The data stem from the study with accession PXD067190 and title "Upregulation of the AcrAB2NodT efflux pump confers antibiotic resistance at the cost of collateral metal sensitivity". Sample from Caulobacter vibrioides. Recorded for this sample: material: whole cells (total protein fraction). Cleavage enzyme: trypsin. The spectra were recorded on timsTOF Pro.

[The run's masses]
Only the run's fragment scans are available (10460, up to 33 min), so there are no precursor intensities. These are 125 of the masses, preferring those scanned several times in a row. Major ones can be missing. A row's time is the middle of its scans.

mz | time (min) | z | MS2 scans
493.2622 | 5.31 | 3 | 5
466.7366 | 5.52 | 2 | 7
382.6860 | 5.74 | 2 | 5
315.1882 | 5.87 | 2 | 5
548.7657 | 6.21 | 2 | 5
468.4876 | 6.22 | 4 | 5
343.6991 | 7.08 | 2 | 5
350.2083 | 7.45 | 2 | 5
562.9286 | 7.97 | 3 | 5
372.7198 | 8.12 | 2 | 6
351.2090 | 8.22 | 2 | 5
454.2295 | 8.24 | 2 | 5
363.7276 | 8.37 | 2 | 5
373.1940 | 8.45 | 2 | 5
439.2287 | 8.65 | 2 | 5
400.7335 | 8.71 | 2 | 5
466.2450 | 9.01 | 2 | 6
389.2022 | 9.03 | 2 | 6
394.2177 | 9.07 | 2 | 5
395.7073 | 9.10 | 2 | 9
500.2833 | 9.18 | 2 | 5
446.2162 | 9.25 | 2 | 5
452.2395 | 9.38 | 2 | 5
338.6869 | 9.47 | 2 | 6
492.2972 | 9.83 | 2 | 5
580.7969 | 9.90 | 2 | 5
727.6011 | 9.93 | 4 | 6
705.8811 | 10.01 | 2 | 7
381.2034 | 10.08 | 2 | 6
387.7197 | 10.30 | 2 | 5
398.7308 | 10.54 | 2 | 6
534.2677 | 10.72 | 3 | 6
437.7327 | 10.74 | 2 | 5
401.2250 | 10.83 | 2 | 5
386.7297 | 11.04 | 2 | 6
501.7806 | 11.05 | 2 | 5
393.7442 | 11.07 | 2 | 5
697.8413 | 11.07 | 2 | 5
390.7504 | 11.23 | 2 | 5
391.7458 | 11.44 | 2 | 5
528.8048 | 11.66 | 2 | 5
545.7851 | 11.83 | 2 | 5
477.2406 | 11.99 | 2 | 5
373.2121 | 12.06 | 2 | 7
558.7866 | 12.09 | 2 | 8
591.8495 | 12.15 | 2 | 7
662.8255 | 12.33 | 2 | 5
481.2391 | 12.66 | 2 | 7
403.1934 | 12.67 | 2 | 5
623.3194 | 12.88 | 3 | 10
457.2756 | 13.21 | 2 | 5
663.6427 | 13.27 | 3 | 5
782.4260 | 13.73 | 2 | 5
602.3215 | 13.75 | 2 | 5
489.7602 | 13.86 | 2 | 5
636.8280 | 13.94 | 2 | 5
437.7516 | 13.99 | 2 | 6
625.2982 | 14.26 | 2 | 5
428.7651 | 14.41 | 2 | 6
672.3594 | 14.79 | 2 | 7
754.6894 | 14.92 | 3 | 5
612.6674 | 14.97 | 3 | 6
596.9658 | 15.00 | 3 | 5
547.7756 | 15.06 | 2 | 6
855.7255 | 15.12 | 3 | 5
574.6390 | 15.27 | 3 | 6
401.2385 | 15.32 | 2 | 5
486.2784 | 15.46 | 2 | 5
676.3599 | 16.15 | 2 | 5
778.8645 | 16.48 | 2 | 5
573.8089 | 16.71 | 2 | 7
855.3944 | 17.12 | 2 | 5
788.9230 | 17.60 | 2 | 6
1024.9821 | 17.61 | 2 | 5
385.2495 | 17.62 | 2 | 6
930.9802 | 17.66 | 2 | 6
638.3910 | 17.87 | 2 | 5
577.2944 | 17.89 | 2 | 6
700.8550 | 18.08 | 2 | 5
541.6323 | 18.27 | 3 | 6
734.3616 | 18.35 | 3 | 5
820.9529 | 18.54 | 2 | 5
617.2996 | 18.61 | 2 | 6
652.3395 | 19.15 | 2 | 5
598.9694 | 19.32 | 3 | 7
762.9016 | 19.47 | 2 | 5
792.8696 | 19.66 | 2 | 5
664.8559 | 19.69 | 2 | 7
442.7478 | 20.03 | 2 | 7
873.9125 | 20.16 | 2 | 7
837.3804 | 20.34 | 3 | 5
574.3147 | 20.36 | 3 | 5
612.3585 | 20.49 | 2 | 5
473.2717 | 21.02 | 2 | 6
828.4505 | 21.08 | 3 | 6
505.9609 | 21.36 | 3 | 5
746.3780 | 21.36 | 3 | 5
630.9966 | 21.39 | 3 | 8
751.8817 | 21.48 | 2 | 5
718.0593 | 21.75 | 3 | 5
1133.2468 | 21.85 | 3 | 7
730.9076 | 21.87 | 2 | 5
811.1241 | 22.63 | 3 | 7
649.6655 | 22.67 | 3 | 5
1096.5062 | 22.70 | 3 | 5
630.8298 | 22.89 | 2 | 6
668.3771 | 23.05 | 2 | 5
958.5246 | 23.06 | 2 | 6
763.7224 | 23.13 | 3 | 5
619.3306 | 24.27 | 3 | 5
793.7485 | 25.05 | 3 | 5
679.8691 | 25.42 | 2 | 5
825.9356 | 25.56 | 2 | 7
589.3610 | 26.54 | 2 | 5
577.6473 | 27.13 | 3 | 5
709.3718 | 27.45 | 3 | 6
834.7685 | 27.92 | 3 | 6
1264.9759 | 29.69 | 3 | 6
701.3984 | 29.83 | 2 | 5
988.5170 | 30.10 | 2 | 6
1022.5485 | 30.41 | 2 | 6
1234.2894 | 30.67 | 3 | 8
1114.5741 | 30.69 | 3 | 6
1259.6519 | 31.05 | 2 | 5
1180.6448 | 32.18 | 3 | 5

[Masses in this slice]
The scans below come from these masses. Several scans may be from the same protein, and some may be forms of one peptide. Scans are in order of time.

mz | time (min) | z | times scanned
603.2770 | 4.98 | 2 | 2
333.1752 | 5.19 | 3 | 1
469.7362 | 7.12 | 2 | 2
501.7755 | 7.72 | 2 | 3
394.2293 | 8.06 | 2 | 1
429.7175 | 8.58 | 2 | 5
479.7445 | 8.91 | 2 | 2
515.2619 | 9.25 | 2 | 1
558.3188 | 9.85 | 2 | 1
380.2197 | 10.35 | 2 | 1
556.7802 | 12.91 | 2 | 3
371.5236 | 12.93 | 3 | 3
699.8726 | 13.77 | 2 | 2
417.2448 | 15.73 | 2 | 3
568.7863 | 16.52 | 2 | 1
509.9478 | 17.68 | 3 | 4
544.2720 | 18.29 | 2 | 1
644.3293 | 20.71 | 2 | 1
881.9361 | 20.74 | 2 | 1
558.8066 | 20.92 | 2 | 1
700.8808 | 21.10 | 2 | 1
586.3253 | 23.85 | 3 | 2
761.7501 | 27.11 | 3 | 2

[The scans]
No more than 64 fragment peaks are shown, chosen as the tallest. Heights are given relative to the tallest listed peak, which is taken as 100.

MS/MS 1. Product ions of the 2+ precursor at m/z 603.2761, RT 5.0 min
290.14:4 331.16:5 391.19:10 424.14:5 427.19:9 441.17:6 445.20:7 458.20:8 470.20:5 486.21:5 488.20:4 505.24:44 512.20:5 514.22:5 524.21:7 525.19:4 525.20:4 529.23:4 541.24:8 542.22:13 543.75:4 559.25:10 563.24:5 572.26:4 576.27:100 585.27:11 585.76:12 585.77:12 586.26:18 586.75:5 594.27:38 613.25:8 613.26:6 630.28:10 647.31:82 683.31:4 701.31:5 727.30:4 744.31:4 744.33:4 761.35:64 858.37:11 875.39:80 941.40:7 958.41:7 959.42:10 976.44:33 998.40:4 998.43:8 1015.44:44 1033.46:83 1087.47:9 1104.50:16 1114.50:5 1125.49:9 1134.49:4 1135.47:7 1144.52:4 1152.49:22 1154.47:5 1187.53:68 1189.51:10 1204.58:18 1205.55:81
Putative peptide: TAGTNNAANTDR (0.99)
Source protein: TonB-dependent receptor (CC_2194, Q9A6A0)
Peak identities: 290.14 (y2) | 391.19 (y3) | 505.24 (y4) | 576.27 (y5) | 647.31 (y6) | 761.35 (y7) | 875.39 (y8) | 976.44 (y9) | 1033.46 (y10) | 1104.50 (y11) | 331.16 (b4) | 445.20 (b5) | 559.25 (b6) | 630.28 (b7) | 701.31 (b8) | 488.20 (y4-NH3) | 744.33 (y7-NH3) | 858.37 (y8-NH3) | 959.42 (y9-NH3) | 1015.44 (y10-H2O) | 1087.47 (y11-NH3) | 543.75 (y11-H2O^2) | 427.19 (b5-H2O) | 541.24 (b6-H2O) | 542.22 (b6-NH3) | 613.26 (b7-NH3) | 683.31 (b8-H2O) | 594.27 (prec-H2O^2) | 1205.55 (prec)

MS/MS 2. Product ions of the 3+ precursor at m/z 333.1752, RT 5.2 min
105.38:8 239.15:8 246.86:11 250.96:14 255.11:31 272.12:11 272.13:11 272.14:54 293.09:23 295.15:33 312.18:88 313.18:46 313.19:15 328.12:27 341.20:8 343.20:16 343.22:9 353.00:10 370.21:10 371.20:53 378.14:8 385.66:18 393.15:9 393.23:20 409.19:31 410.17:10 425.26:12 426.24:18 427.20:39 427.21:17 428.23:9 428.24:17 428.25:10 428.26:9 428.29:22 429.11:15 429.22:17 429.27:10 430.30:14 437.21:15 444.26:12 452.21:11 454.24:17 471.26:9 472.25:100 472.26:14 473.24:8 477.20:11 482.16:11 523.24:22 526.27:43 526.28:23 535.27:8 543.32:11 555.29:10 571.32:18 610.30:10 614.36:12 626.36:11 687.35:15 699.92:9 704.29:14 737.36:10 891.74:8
Putative peptide: DRVTVDHR (0.99)
Source protein: TonB-dependent receptor (CC_2194, Q9A6A0)
Peak identities: 312.18 (y2) | 427.20 (y3) | 526.27 (y4) | 272.14 (b2) | 371.20 (b3) | 472.25 (b4) | 571.32 (b5) | 295.15 (y2-NH3) | 409.19 (y3-H2O) | 610.30 (y5-NH3) | 255.11 (b2-NH3) | 454.24 (b4-H2O) | 343.20 (a3) | 444.26 (a4) | 543.32 (a5)

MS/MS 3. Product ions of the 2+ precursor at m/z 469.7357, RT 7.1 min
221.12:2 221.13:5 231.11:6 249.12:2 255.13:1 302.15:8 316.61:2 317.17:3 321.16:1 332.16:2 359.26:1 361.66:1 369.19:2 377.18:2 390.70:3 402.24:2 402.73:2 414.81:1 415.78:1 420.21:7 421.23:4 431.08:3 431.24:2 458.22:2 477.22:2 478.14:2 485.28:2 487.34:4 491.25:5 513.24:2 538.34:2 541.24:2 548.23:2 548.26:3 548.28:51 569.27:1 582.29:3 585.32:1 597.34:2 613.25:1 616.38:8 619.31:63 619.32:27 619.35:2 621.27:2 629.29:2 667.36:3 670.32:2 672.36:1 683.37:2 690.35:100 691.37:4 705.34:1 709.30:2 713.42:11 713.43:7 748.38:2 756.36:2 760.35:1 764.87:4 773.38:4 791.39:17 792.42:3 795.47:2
Putative peptide: FTAAGASTGR (0.99)
Source protein: TonB-dependent receptor (CC_2194, Q9A6A0)
Peak identities: 420.21 (y4) | 491.25 (y5) | 548.28 (y6) | 619.31 (y7) | 690.35 (y8) | 791.39 (y9) | 249.12 (b2) | 773.38 (y9-H2O) | 231.11 (b2-H2O) | 302.15 (b3-H2O) | 221.13 (a2)

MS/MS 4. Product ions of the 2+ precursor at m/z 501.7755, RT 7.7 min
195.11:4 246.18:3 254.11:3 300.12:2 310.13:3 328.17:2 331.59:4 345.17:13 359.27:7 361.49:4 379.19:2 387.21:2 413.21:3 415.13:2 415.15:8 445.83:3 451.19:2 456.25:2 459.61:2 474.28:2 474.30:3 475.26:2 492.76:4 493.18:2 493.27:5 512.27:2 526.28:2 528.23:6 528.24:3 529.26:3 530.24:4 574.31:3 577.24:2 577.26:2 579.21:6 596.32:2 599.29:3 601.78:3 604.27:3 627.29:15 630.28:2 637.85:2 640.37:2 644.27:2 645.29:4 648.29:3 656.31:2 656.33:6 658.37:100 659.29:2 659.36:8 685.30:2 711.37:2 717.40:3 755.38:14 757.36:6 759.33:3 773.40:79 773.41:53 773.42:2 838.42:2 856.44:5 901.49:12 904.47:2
Putative peptide: TKDPSDIVK (0.99)
Source protein: TonB-dependent receptor (CC_2194, Q9A6A0)
Peak identities: 246.18 (y2) | 359.27 (y3) | 474.30 (y4) | 658.37 (y6) | 773.41 (y7) | 387.21 (y7^2) | 901.49 (y8) | 345.17 (b3) | 529.26 (b5) | 757.36 (b7) | 379.19 (b7^2) | 856.44 (b8) | 640.37 (y6-H2O) | 755.38 (y7-H2O) | 838.42 (b8-H2O) | 492.76 (prec-H2O^2) | 493.27 (prec-NH3^2) | 300.12 (internal DPS) | 413.21 (internal PSDI) | 512.27 (internal PSDIV)

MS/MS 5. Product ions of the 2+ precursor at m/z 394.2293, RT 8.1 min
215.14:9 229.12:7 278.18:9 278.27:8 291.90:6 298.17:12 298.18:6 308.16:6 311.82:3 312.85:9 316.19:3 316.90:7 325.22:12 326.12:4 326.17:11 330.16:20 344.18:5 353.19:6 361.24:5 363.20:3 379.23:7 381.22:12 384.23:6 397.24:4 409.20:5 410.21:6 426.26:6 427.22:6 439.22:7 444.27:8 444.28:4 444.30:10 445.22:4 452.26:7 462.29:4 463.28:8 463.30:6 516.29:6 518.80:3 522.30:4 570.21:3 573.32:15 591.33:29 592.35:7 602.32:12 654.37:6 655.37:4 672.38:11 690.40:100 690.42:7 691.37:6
Putative peptide: PVETLTK (0.98)
Source protein: Pyruvate, phosphate dikinase (CC_1471, Q9A891)
Peak identities: 361.24 (y3) | 462.29 (y4) | 591.33 (y5) | 690.40 (y6) | 326.17 (b3) | 427.22 (b4) | 444.28 (y4-H2O) | 573.32 (y5-H2O) | 672.38 (y6-H2O) | 308.16 (b3-H2O) | 409.20 (b4-H2O) | 522.30 (b5-H2O) | 298.18 (a3) | 215.14 (internal TL) | 229.12 (internal VE) | 316.19 (internal TLT) | 330.16 (internal VET) | 344.18 (internal ETL)

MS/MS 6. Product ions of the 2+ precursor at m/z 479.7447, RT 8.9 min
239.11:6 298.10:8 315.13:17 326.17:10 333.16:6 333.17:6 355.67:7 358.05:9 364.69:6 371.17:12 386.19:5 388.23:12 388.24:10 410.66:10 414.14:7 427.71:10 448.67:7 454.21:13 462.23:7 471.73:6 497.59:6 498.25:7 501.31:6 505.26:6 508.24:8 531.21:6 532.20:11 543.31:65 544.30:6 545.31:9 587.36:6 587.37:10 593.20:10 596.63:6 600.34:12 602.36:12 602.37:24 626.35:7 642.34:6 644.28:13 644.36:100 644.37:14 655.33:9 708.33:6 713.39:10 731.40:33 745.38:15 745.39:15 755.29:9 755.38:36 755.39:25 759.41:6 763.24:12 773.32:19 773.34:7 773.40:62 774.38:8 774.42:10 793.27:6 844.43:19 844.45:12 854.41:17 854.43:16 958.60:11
Putative peptide: NAETPLDAK (0.99)
Source protein: Pyruvate, phosphate dikinase (CC_1471, Q9A891)
Peak identities: 333.17 (y3) | 543.31 (y5) | 644.36 (y6) | 773.40 (y7) | 844.43 (y8) | 315.13 (b3) | 626.35 (y6-H2O) | 755.39 (y7-H2O) | 298.10 (b3-NH3) | 326.17 (internal PLD)

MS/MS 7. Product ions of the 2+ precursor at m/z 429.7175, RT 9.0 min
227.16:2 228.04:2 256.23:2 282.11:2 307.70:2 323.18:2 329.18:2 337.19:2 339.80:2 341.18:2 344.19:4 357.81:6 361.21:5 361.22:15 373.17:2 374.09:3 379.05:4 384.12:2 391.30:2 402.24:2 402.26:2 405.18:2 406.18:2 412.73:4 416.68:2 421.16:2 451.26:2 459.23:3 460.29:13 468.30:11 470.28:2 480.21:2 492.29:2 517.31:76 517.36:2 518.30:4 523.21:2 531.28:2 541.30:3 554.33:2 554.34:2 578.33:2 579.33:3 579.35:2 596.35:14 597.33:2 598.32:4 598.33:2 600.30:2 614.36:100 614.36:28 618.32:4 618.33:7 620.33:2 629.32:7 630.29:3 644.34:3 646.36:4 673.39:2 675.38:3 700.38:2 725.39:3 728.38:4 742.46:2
Putative peptide: DEPGVSVR (0.99)
Source protein: TonB-dependent receptor (CC_2194, Q9A6A0)
Peak identities: 361.22 (y3) | 460.29 (y4) | 517.31 (y5) | 614.36 (y6) | 344.19 (y3-NH3) | 596.35 (y6-H2O) | 597.33 (y6-NH3) | 725.39 (y7-H2O) | 480.21 (b5-H2O) | 341.18 (internal PGVS)

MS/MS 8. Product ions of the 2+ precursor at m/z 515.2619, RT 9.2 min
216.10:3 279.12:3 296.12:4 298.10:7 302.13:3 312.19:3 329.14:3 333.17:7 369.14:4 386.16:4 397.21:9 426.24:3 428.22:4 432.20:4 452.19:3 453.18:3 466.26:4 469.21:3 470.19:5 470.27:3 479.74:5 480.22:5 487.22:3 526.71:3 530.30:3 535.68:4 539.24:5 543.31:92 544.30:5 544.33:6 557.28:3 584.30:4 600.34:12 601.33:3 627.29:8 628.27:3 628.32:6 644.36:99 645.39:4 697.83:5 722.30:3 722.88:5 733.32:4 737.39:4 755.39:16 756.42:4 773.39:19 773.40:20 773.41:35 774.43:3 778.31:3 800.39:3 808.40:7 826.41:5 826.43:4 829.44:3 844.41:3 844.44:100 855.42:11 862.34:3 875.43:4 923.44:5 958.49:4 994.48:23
Compared with scan 6, this peptide measures about 71.03 Da heavier. Recurring here: that scan's y3, y5, y6, y7 and y8. Shifted by that mass: that scan's b3 to 386.16 (b4 here).
Putative peptide: ANAETPLDAK (0.99)
Source protein: Pyruvate, phosphate dikinase (CC_1471, Q9A891)
Peak identities: 333.17 (y3) | 543.31 (y5) | 644.36 (y6) | 773.41 (y7) | 844.44 (y8) | 958.49 (y9) | 479.74 (y9^2) | 386.16 (b4) | 487.22 (b5) | 755.39 (y7-H2O) | 826.43 (y8-H2O) | 369.14 (b4-NH3) | 469.21 (b5-H2O) | 470.19 (b5-NH3) | 302.13 (internal AET) | 397.21 (internal PLDA)

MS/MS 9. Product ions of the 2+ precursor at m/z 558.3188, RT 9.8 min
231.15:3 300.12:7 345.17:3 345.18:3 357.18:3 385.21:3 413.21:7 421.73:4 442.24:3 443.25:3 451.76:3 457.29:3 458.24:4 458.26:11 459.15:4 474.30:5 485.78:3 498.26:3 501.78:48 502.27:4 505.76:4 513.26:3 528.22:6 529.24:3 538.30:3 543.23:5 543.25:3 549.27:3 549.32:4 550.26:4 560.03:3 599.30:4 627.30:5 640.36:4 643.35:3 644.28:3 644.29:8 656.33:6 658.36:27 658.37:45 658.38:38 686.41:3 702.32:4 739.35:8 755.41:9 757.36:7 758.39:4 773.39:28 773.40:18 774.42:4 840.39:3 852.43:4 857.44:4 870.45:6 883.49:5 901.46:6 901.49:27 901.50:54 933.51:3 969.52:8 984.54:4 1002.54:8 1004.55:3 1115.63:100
Against scan 4, the neutral mass is about 113.09 Da heavier. Shared peaks include that scan's y4, y6, y7 and y8. Moved by the same mass: scan 4's b3 to 458.26 (b4 here), b7 to 870.45 (b8 here), b8 to 969.52 (b9 here).
Putative peptide: ITKDPSDIVK (0.99)
Source protein: TonB-dependent receptor (CC_2194, Q9A6A0)
Peak identities: 474.30 (y4) | 658.37 (y6) | 773.40 (y7) | 901.50 (y8) | 1002.54 (y9) | 501.78 (y9^2) | 458.26 (b4) | 757.36 (b7) | 870.45 (b8) | 969.52 (b9) | 640.36 (y6-H2O) | 755.41 (y7-H2O) | 883.49 (y8-H2O) | 442.24 (y8-H2O^2) | 984.54 (y9-H2O) | 739.35 (b7-H2O) | 852.43 (b8-H2O) | 549.32 (prec-H2O^2) | 1115.63 (prec) | 300.12 (internal DPS) | 413.21 (internal PSDI)

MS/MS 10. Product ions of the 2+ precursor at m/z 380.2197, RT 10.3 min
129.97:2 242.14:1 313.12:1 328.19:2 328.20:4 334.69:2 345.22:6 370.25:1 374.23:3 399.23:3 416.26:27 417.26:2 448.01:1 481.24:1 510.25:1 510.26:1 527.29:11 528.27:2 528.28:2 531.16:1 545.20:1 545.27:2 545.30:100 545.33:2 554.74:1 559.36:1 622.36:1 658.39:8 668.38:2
Putative peptide: TLEAGLR (0.99)
Source protein: TonB-dependent receptor (CC_2194, Q9A6A0)
Peak identities: 345.22 (y3) | 416.26 (y4) | 545.30 (y5) | 658.39 (y6) | 328.20 (y3-NH3) | 399.23 (y4-NH3) | 527.29 (y5-H2O) | 528.27 (y5-NH3)

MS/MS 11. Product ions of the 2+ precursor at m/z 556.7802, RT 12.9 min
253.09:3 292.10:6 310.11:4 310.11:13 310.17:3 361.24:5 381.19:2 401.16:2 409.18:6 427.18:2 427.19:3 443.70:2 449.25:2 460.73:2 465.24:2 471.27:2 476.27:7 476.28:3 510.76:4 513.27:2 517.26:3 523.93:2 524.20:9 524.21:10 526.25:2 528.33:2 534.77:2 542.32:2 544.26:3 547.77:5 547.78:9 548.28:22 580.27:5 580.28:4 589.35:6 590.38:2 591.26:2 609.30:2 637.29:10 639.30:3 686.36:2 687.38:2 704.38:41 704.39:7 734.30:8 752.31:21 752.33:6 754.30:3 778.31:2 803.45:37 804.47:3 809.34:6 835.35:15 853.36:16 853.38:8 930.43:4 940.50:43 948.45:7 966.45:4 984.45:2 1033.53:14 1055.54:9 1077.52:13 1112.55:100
Putative peptide: GDHVDLDTLK (0.99)
Source protein: TonB-dependent receptor (CC_2194, Q9A6A0)
Peak identities: 361.24 (y3) | 476.27 (y4) | 589.35 (y5) | 704.38 (y6) | 803.45 (y7) | 940.50 (y8) | 1055.54 (y9) | 310.11 (b3) | 409.18 (b4) | 524.21 (b5) | 637.29 (b6) | 752.31 (b7) | 853.36 (b8) | 427.18 (b8^2) | 966.45 (b9) | 686.36 (y6-H2O) | 292.10 (b3-H2O) | 734.30 (b7-H2O) | 835.35 (b8-H2O) | 948.45 (b9-H2O) | 609.30 (a6) | 547.78 (prec-H2O^2) | 548.28 (prec-NH3^2) | 1112.55 (prec) | 253.09 (internal DH) | 465.24 (internal HVDL)

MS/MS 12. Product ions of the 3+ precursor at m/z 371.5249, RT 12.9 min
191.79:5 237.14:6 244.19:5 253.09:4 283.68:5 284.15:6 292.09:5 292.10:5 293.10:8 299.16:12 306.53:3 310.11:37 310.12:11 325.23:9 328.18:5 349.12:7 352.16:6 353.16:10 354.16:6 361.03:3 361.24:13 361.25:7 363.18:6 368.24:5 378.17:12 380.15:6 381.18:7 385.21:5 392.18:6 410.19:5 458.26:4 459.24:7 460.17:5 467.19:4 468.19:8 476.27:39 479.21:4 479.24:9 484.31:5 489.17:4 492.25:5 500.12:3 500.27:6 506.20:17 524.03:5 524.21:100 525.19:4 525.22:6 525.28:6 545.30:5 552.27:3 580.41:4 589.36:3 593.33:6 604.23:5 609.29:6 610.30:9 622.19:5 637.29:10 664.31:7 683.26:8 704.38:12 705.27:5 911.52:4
Same neutral mass as scan 11, in a different charge state and at about the same time. Shared peaks include that scan's b3, b5, b6, y3, y4, y5 and y6.
Putative peptide: GDHVDLDTLK (0.99)
Source protein: TonB-dependent receptor (CC_2194, Q9A6A0)
Peak identities: 361.25 (y3) | 476.27 (y4) | 589.36 (y5) | 704.38 (y6) | 310.12 (b3) | 524.21 (b5) | 637.29 (b6) | 458.26 (y4-H2O) | 459.24 (y4-NH3) | 292.10 (b3-H2O) | 506.20 (b5-H2O) | 609.29 (a6) | 328.18 (internal VDL) | 352.16 (internal DHV) | 467.19 (internal DHVD)

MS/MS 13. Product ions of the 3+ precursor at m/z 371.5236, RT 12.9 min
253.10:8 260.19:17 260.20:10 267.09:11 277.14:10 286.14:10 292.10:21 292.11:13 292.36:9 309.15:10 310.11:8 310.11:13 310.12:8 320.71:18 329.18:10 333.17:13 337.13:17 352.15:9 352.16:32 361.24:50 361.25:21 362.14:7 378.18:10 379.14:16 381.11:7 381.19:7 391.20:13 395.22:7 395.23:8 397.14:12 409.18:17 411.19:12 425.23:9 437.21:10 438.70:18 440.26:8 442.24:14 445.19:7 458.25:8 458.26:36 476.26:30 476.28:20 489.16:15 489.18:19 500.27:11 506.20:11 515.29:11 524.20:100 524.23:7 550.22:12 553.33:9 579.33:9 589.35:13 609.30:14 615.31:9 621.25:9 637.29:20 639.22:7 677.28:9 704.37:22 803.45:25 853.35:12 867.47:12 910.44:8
The same neutral mass as scan 11, at another charge and at about the same time. The peaks in common include scan 11's b4, b5, b6, y3, y4, y5, y6 and y7.
Putative peptide: GDHVDLDTLK (0.99)
Source protein: TonB-dependent receptor (CC_2194, Q9A6A0)
Peak identities: 260.20 (y2) | 361.25 (y3) | 476.28 (y4) | 589.35 (y5) | 704.37 (y6) | 803.45 (y7) | 310.11 (b3) | 409.18 (b4) | 524.20 (b5) | 637.29 (b6) | 458.26 (y4-H2O) | 292.11 (b3-H2O) | 506.20 (b5-H2O) | 381.19 (a4) | 352.16 (internal DHV) | 445.19 (internal DLDT)

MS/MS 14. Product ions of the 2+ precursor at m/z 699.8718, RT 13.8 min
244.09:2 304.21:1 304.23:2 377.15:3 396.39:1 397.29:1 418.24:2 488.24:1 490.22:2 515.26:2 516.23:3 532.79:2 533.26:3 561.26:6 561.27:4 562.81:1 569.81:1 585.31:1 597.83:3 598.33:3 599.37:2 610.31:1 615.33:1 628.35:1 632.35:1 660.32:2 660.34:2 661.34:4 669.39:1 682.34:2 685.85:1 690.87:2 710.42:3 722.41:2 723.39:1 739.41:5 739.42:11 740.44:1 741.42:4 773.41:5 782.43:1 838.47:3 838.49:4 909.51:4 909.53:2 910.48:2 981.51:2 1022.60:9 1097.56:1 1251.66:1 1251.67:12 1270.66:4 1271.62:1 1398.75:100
Putative peptide: FGGDLAVIHADRK (0.99)
Source protein: TonB-dependent receptor (CC_2194, Q9A6A0)
Peak identities: 418.24 (y3) | 739.42 (y6) | 838.49 (y7) | 909.53 (y8) | 1022.60 (y9) | 597.83 (y11^2) | 1251.67 (y12) | 377.15 (b4) | 490.22 (b5) | 561.27 (b6) | 660.34 (b7) | 773.41 (b8) | 910.48 (b9) | 981.51 (b10) | 722.41 (y6-NH3) | 690.87 (prec-H2O^2) | 1398.75 (prec) | 598.33 (y11^2 13C)

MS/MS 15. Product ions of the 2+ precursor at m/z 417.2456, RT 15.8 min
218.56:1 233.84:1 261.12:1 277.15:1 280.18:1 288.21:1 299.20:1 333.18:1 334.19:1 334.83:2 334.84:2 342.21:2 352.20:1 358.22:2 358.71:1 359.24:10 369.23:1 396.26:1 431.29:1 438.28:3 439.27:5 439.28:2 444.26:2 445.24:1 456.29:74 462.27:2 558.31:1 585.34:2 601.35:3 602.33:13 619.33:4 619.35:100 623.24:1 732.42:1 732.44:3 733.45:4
Putative peptide: TLYPALR (0.99)
Source protein: TonB-dependent receptor (CC_2194, Q9A6A0)
Peak identities: 288.21 (y2) | 359.24 (y3) | 456.29 (y4) | 619.35 (y5) | 732.44 (y6) | 342.21 (y3-NH3) | 438.28 (y4-H2O) | 439.27 (y4-NH3) | 602.33 (y5-NH3) | 358.22 (y6-NH3^2) | 261.12 (internal YP)

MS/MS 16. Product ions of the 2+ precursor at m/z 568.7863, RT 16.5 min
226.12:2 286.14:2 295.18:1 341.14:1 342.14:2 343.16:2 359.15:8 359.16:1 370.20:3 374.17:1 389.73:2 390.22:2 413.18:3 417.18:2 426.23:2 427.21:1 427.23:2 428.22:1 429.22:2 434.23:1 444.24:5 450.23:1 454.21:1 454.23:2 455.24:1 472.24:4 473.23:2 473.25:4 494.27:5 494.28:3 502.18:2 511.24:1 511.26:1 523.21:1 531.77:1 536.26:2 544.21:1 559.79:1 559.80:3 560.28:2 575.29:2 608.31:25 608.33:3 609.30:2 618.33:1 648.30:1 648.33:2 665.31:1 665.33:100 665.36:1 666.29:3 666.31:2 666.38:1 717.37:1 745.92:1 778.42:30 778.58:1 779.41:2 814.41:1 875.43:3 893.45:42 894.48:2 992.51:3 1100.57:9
Putative peptide: GSVDLGGGFTAR (0.99)
Source protein: TonB-dependent receptor (CC_2194, Q9A6A0)
Peak identities: 494.27 (y4) | 608.31 (y6) | 665.33 (y7) | 778.42 (y8) | 893.45 (y9) | 992.51 (y10) | 359.15 (b4) | 472.24 (b5) | 648.30 (y7-NH3) | 875.43 (y9-H2O) | 226.12 (b3-H2O) | 341.14 (b4-H2O) | 454.23 (b5-H2O) | 511.24 (b6-H2O) | 444.24 (a5) | 559.79 (prec-H2O^2) | 286.14 (internal DLG) | 343.16 (internal DLGG)

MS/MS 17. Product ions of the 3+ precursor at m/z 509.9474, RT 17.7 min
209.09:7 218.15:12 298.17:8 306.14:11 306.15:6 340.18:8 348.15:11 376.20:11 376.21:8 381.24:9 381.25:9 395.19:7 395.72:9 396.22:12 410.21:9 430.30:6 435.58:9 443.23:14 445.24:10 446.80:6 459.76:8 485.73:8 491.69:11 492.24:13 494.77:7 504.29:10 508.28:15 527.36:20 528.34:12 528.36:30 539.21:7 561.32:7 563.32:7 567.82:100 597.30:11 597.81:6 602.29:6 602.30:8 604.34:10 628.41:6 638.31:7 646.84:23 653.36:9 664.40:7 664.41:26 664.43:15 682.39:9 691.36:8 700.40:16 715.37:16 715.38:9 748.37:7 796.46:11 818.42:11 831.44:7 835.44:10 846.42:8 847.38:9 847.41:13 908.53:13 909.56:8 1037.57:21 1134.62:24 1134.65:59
Putative peptide: QPPAPEIMHPLVAK (0.99)
Source protein: Pyruvate, phosphate dikinase (CC_1471, Q9A891)
Peak identities: 218.15 (y2) | 430.30 (y4) | 527.36 (y5) | 664.41 (y6) | 908.53 (y8) | 1037.57 (y9) | 1134.62 (y10) | 567.82 (y10^2) | 700.40 (y13^2) | 691.36 (b13^2) | 209.09 (b2-NH3) | 306.14 (b3-NH3) | 376.20 (b4-H2O) | 602.30 (b6-H2O) | 715.38 (b7-H2O) | 846.42 (b8-H2O) | 847.41 (b8-NH3) | 492.24 (b9-H2O^2) | 597.30 (b11-H2O^2) | 597.81 (b11-NH3^2) | 646.84 (b12-H2O^2) | 340.18 (internal PEI) | 508.28 (internal PAPEI)

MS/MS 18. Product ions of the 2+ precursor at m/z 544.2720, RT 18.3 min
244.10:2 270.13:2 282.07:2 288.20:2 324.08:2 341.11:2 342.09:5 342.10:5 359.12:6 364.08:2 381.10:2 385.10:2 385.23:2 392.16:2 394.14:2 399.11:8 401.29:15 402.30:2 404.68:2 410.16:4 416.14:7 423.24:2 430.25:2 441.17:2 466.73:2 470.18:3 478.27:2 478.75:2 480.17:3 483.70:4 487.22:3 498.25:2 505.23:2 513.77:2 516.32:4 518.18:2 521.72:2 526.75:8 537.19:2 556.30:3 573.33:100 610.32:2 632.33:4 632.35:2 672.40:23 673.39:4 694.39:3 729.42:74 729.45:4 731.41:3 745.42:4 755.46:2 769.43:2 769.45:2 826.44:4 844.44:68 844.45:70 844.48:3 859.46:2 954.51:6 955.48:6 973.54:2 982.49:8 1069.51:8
Putative peptide: DQDGVGDLIR (0.99)
Source protein: Pyruvate, phosphate dikinase (CC_1471, Q9A891)
Peak identities: 288.20 (y2) | 401.29 (y3) | 573.33 (y5) | 672.40 (y6) | 729.42 (y7) | 844.45 (y8) | 244.10 (b2) | 359.12 (b3) | 416.14 (b4) | 556.30 (y5-NH3) | 826.44 (y8-H2O) | 954.51 (y9-H2O) | 955.48 (y9-NH3) | 341.11 (b3-H2O) | 342.10 (b3-NH3) | 399.11 (b4-NH3)

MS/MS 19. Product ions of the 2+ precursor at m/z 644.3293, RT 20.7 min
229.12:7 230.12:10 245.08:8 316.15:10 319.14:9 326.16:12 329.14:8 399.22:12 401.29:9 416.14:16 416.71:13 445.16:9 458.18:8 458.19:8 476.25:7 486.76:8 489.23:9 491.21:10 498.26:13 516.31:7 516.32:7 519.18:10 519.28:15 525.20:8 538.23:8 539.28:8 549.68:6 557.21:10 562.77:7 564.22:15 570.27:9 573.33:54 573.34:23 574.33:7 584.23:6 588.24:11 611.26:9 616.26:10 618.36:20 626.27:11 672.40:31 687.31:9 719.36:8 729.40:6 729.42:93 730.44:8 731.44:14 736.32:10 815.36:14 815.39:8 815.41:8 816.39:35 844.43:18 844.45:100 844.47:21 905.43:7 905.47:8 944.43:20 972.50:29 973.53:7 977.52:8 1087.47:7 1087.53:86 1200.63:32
Relative to scan 18, the neutral mass is about 200.11 Da heavier. Recurring here: scan 18's y3, y5, y6, y7 and y8. Moved by the same mass: that scan's b4 to 616.26 (b6 here).
Putative peptide: SLDQDGVGDLIR (0.99)
Source protein: Pyruvate, phosphate dikinase (CC_1471, Q9A891)
Peak identities: 401.29 (y3) | 516.32 (y4) | 573.34 (y5) | 672.40 (y6) | 729.42 (y7) | 844.45 (y8) | 972.50 (y9) | 486.76 (y9^2) | 1087.53 (y10) | 1200.63 (y11) | 316.15 (b3) | 616.26 (b6) | 399.22 (internal GDLI) | 416.14 (internal DQDG)

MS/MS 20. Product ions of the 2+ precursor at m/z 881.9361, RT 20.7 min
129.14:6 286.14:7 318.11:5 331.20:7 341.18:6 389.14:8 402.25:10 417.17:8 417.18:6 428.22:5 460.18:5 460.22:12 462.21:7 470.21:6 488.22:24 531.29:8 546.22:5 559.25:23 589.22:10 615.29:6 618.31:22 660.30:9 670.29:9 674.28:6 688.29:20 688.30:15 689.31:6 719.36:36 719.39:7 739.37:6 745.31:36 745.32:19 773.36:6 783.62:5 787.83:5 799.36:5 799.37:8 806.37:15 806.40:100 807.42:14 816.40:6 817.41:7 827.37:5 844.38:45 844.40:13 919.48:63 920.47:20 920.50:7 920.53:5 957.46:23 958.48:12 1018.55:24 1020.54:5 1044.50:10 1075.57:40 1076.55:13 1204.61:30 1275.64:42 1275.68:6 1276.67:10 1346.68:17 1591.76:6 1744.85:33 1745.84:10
Putative peptide: AVDMAAEGVISTSEAVGR (0.99)
Source protein: Pyruvate, phosphate dikinase (CC_1471, Q9A891)
Peak identities: 331.20 (y3) | 402.25 (y4) | 531.29 (y5) | 618.31 (y6) | 719.36 (y7) | 806.40 (y8) | 919.48 (y9) | 1018.55 (y10) | 1075.57 (y11) | 1204.61 (y12) | 1275.64 (y13) | 1346.68 (y14) | 739.37 (y15^2) | 286.14 (b3) | 417.18 (b4) | 488.22 (b5) | 559.25 (b6) | 688.30 (b7) | 745.32 (b8) | 844.38 (b9) | 957.46 (b10) | 1044.50 (b11) | 470.21 (b5-H2O) | 670.29 (b7-H2O) | 460.22 (a5) | 660.30 (a7) | 389.14 (internal DMAA)

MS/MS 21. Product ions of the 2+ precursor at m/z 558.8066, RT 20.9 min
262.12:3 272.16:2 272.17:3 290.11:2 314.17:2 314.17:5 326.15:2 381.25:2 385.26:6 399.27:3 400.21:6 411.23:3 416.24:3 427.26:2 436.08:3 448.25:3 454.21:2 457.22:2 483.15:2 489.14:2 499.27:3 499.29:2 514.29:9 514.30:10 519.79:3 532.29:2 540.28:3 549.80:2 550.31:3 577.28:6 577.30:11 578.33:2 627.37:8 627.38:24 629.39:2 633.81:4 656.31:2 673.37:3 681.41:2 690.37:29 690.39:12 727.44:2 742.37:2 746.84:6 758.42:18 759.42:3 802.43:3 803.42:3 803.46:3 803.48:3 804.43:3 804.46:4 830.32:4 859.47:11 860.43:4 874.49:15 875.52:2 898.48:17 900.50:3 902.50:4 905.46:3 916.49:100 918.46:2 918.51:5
Putative peptide: TVGTMIELPR (0.99)
Source protein: Pyruvate, phosphate dikinase (CC_1471, Q9A891)
Peak identities: 272.17 (y2) | 385.26 (y3) | 514.30 (y4) | 627.38 (y5) | 758.42 (y6) | 859.47 (y7) | 916.49 (y8) | 898.48 (y8-H2O) | 499.27 (y9-H2O^2) | 549.80 (prec-H2O^2) | 290.11 (internal GTM)

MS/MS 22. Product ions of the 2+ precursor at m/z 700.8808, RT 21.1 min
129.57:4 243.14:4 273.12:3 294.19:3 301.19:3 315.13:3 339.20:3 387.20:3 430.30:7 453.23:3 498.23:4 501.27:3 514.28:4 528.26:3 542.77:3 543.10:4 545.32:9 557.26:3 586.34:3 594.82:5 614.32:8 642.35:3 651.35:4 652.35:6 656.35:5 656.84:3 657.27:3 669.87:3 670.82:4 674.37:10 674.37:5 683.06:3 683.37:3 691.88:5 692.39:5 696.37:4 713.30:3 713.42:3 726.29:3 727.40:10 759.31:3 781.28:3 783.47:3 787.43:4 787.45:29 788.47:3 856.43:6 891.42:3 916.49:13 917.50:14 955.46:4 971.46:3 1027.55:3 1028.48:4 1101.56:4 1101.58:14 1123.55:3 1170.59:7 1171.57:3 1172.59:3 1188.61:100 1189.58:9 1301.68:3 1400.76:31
Putative peptide: VISGQEIEDGLIK (0.99)
Source protein: TonB-dependent receptor (CC_2194, Q9A6A0)
Peak identities: 430.30 (y4) | 545.32 (y5) | 674.37 (y6) | 787.45 (y7) | 916.49 (y8) | 1101.58 (y10) | 1188.61 (y11) | 1301.68 (y12) | 651.35 (y12^2) | 614.32 (b6) | 727.40 (b7) | 856.43 (b8) | 971.46 (b9) | 1028.48 (b10) | 656.35 (y6-H2O) | 1027.55 (y9-NH3) | 514.28 (y9-NH3^2) | 542.77 (y10-NH3^2) | 1170.59 (y11-H2O) | 1171.57 (y11-NH3) | 642.35 (y12-H2O^2) | 339.20 (b4-H2O) | 1123.55 (b11-H2O) | 691.88 (prec-H2O^2) | 1400.76 (prec) | 273.12 (internal SGQ) | 315.13 (internal GQE) | 917.50 (y8 13C)

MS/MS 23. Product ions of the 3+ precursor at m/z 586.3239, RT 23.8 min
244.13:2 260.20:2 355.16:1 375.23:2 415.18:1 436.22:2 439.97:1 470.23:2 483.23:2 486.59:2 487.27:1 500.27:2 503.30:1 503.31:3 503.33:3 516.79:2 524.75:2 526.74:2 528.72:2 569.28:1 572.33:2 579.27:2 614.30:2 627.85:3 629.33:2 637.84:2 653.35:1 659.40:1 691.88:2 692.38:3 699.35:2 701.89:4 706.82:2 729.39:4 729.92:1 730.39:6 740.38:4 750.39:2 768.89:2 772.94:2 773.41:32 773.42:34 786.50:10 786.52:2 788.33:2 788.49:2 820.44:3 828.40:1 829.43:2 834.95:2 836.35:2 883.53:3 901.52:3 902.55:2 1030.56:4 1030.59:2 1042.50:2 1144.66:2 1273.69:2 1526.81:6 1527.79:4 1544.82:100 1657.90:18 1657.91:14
Against scan 22, the neutral mass is about 356.20 Da heavier. Recurring here: scan 22's b6. Moved by the same mass: scan 22's y4 to 786.50 (y7 here), y5 to 901.52 (y8 here), y6 to 1030.59 (y9 here), y11 to 1544.82 (y14 here), y12 to 1657.90 (y15 here).
Putative peptide: VISGQEIEDGLIKDIK (0.99)
Source protein: TonB-dependent receptor (CC_2194, Q9A6A0)
Peak identities: 260.20 (y2) | 375.23 (y3) | 503.31 (y4) | 786.50 (y7) | 901.52 (y8) | 1030.59 (y9) | 572.33 (y10^2) | 729.39 (y13^2) | 486.59 (y13^3) | 1544.82 (y14) | 1657.90 (y15) | 614.30 (b6) | 691.88 (b13^2) | 883.53 (y8-H2O) | 627.85 (y11-H2O^2) | 692.38 (y12-NH3^2) | 1526.81 (y14-H2O) | 1527.79 (y14-NH3) | 820.44 (y15-H2O^2) | 740.38 (b14-H2O^2) | 244.13 (internal KD) | 415.18 (internal IEDG)

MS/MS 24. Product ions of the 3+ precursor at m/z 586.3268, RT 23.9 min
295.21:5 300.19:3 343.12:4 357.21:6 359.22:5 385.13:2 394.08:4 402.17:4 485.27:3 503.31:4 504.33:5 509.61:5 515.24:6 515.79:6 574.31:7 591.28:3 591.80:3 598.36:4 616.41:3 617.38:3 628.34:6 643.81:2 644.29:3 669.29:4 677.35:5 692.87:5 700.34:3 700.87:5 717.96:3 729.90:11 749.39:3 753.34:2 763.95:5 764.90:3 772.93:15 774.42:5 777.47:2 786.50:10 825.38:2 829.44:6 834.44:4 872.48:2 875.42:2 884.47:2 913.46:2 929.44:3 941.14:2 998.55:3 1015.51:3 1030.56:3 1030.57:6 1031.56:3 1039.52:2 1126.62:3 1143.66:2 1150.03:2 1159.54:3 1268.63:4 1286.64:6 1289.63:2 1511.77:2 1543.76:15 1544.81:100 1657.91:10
Same precursor as scan 23 and at about the same time. Shared peaks include that scan's y4, y7, y9, y14 and y15.
Putative peptide: VISGQEIEDGLIKDIK (0.99)
Source protein: TonB-dependent receptor (CC_2194, Q9A6A0)
Peak identities: 503.31 (y4) | 786.50 (y7) | 1030.57 (y9) | 515.79 (y9^2) | 1143.66 (y10) | 700.87 (y12^2) | 1544.81 (y14) | 1657.91 (y15) | 829.44 (y15^2) | 300.19 (b3) | 357.21 (b4) | 485.27 (b5) | 749.39 (b14^2) | 1126.62 (y10-NH3) | 628.34 (y11-NH3^2)

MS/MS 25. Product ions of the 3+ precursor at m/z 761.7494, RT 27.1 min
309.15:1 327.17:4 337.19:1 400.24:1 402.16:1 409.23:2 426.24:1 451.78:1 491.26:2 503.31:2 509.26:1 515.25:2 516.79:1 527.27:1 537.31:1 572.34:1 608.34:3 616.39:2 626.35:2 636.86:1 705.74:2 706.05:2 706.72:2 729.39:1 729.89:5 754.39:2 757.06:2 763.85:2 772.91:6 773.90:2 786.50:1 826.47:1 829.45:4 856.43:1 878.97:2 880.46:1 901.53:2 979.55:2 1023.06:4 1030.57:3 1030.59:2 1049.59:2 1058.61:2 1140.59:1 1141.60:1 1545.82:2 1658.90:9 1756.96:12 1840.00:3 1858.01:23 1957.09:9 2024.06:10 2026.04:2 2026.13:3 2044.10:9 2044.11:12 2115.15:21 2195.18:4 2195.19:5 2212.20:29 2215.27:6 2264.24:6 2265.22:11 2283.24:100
Compared with scan 24, this peptide measures about 526.27 Da heavier. Recurring here: that scan's y4, y7, y9 and y15^2. Shifted by that mass: scan 24's b3 to 826.47 (b9 here).
Putative peptide: APASVTVISGQEIEDGLIKDIK (0.99)
Source protein: TonB-dependent receptor (CC_2194, Q9A6A0)
Peak identities: 503.31 (y4) | 616.39 (y5) | 786.50 (y7) | 901.53 (y8) | 1030.57 (y9) | 572.34 (y10^2) | 636.86 (y11^2) | 729.39 (y13^2) | 772.91 (y14^2) | 829.45 (y15^2) | 1756.96 (y16) | 1858.01 (y17) | 1957.09 (y18) | 2044.11 (y19) | 2115.15 (y20) | 2212.20 (y21) | 327.17 (b4) | 426.24 (b5) | 626.35 (b7) | 826.47 (b9) | 1140.59 (b12) | 2024.06 (b20) | 1840.00 (y17-H2O) | 2026.13 (y19-H2O) | 2195.18 (y21-NH3) | 309.15 (b4-H2O) | 509.26 (b6-H2O) | 608.34 (b7-H2O) | 2283.24 (prec) | 402.16 (internal SGQE) | 1141.60 (b12 13C)

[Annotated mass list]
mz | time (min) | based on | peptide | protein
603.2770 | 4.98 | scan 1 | TAGTNNAANTDR | TonB-dependent receptor (Q9A6A0)
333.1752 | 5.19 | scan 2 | DRVTVDHR | TonB-dependent receptor (Q9A6A0)
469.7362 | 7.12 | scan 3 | FTAAGASTGR | TonB-dependent receptor (Q9A6A0)
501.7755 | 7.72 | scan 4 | TKDPSDIVK | TonB-dependent receptor (Q9A6A0)
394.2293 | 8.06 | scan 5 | PVETLTK | Pyruvate, phosphate dikinase (Q9A891)
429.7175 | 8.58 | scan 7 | DEPGVSVR | TonB-dependent receptor (Q9A6A0)
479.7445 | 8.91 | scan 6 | NAETPLDAK | Pyruvate, phosphate dikinase (Q9A891)
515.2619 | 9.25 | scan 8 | ANAETPLDAK | Pyruvate, phosphate dikinase (Q9A891)
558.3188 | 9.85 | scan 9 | ITKDPSDIVK | TonB-dependent receptor (Q9A6A0)
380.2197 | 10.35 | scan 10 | TLEAGLR | TonB-dependent receptor (Q9A6A0)
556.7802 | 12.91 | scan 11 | GDHVDLDTLK | TonB-dependent receptor (Q9A6A0)
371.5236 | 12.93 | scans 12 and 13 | GDHVDLDTLK | TonB-dependent receptor (Q9A6A0)
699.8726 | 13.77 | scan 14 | FGGDLAVIHADRK | TonB-dependent receptor (Q9A6A0)
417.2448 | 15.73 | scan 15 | TLYPALR | TonB-dependent receptor (Q9A6A0)
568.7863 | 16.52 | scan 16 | GSVDLGGGFTAR | TonB-dependent receptor (Q9A6A0)
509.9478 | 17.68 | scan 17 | QPPAPEIMHPLVAK | Pyruvate, phosphate dikinase (Q9A891)
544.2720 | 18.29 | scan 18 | DQDGVGDLIR | Pyruvate, phosphate dikinase (Q9A891)
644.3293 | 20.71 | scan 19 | SLDQDGVGDLIR | Pyruvate, phosphate dikinase (Q9A891)
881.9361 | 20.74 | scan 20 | AVDMAAEGVISTSEAVGR | Pyruvate, phosphate dikinase (Q9A891)
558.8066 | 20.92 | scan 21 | TVGTMIELPR | Pyruvate, phosphate dikinase (Q9A891)
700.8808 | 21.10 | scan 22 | VISGQEIEDGLIK | TonB-dependent receptor (Q9A6A0)
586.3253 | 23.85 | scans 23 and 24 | VISGQEIEDGLIKDIK | TonB-dependent receptor (Q9A6A0)
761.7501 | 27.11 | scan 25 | APASVTVISGQEIEDGLIKDIK | TonB-dependent receptor (Q9A6A0)

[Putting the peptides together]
- Scans 1, 2, 3, 4, 7, 9, 10, 11, 12, 13, 14, 15, 16, 22, 23, 24 and 25: 14 peptides of TonB-dependent receptor (CC_2194, Q9A6A0). These scans cover residues 53-74, 79-86, 92-101, 140-149, 174-183, 232-243, 311-318, 437-443, 527-533, 588-599 and 639-651 of its 733 residues.
- Scans 5, 6, 8, 17, 18, 19, 20 and 21: 8 peptides of Pyruvate, phosphate dikinase (CC_1471, Q9A891). These scans cover residues 6-12, 376-393, 562-571, 721-734, 763-772 and 826-837 of its 900 residues.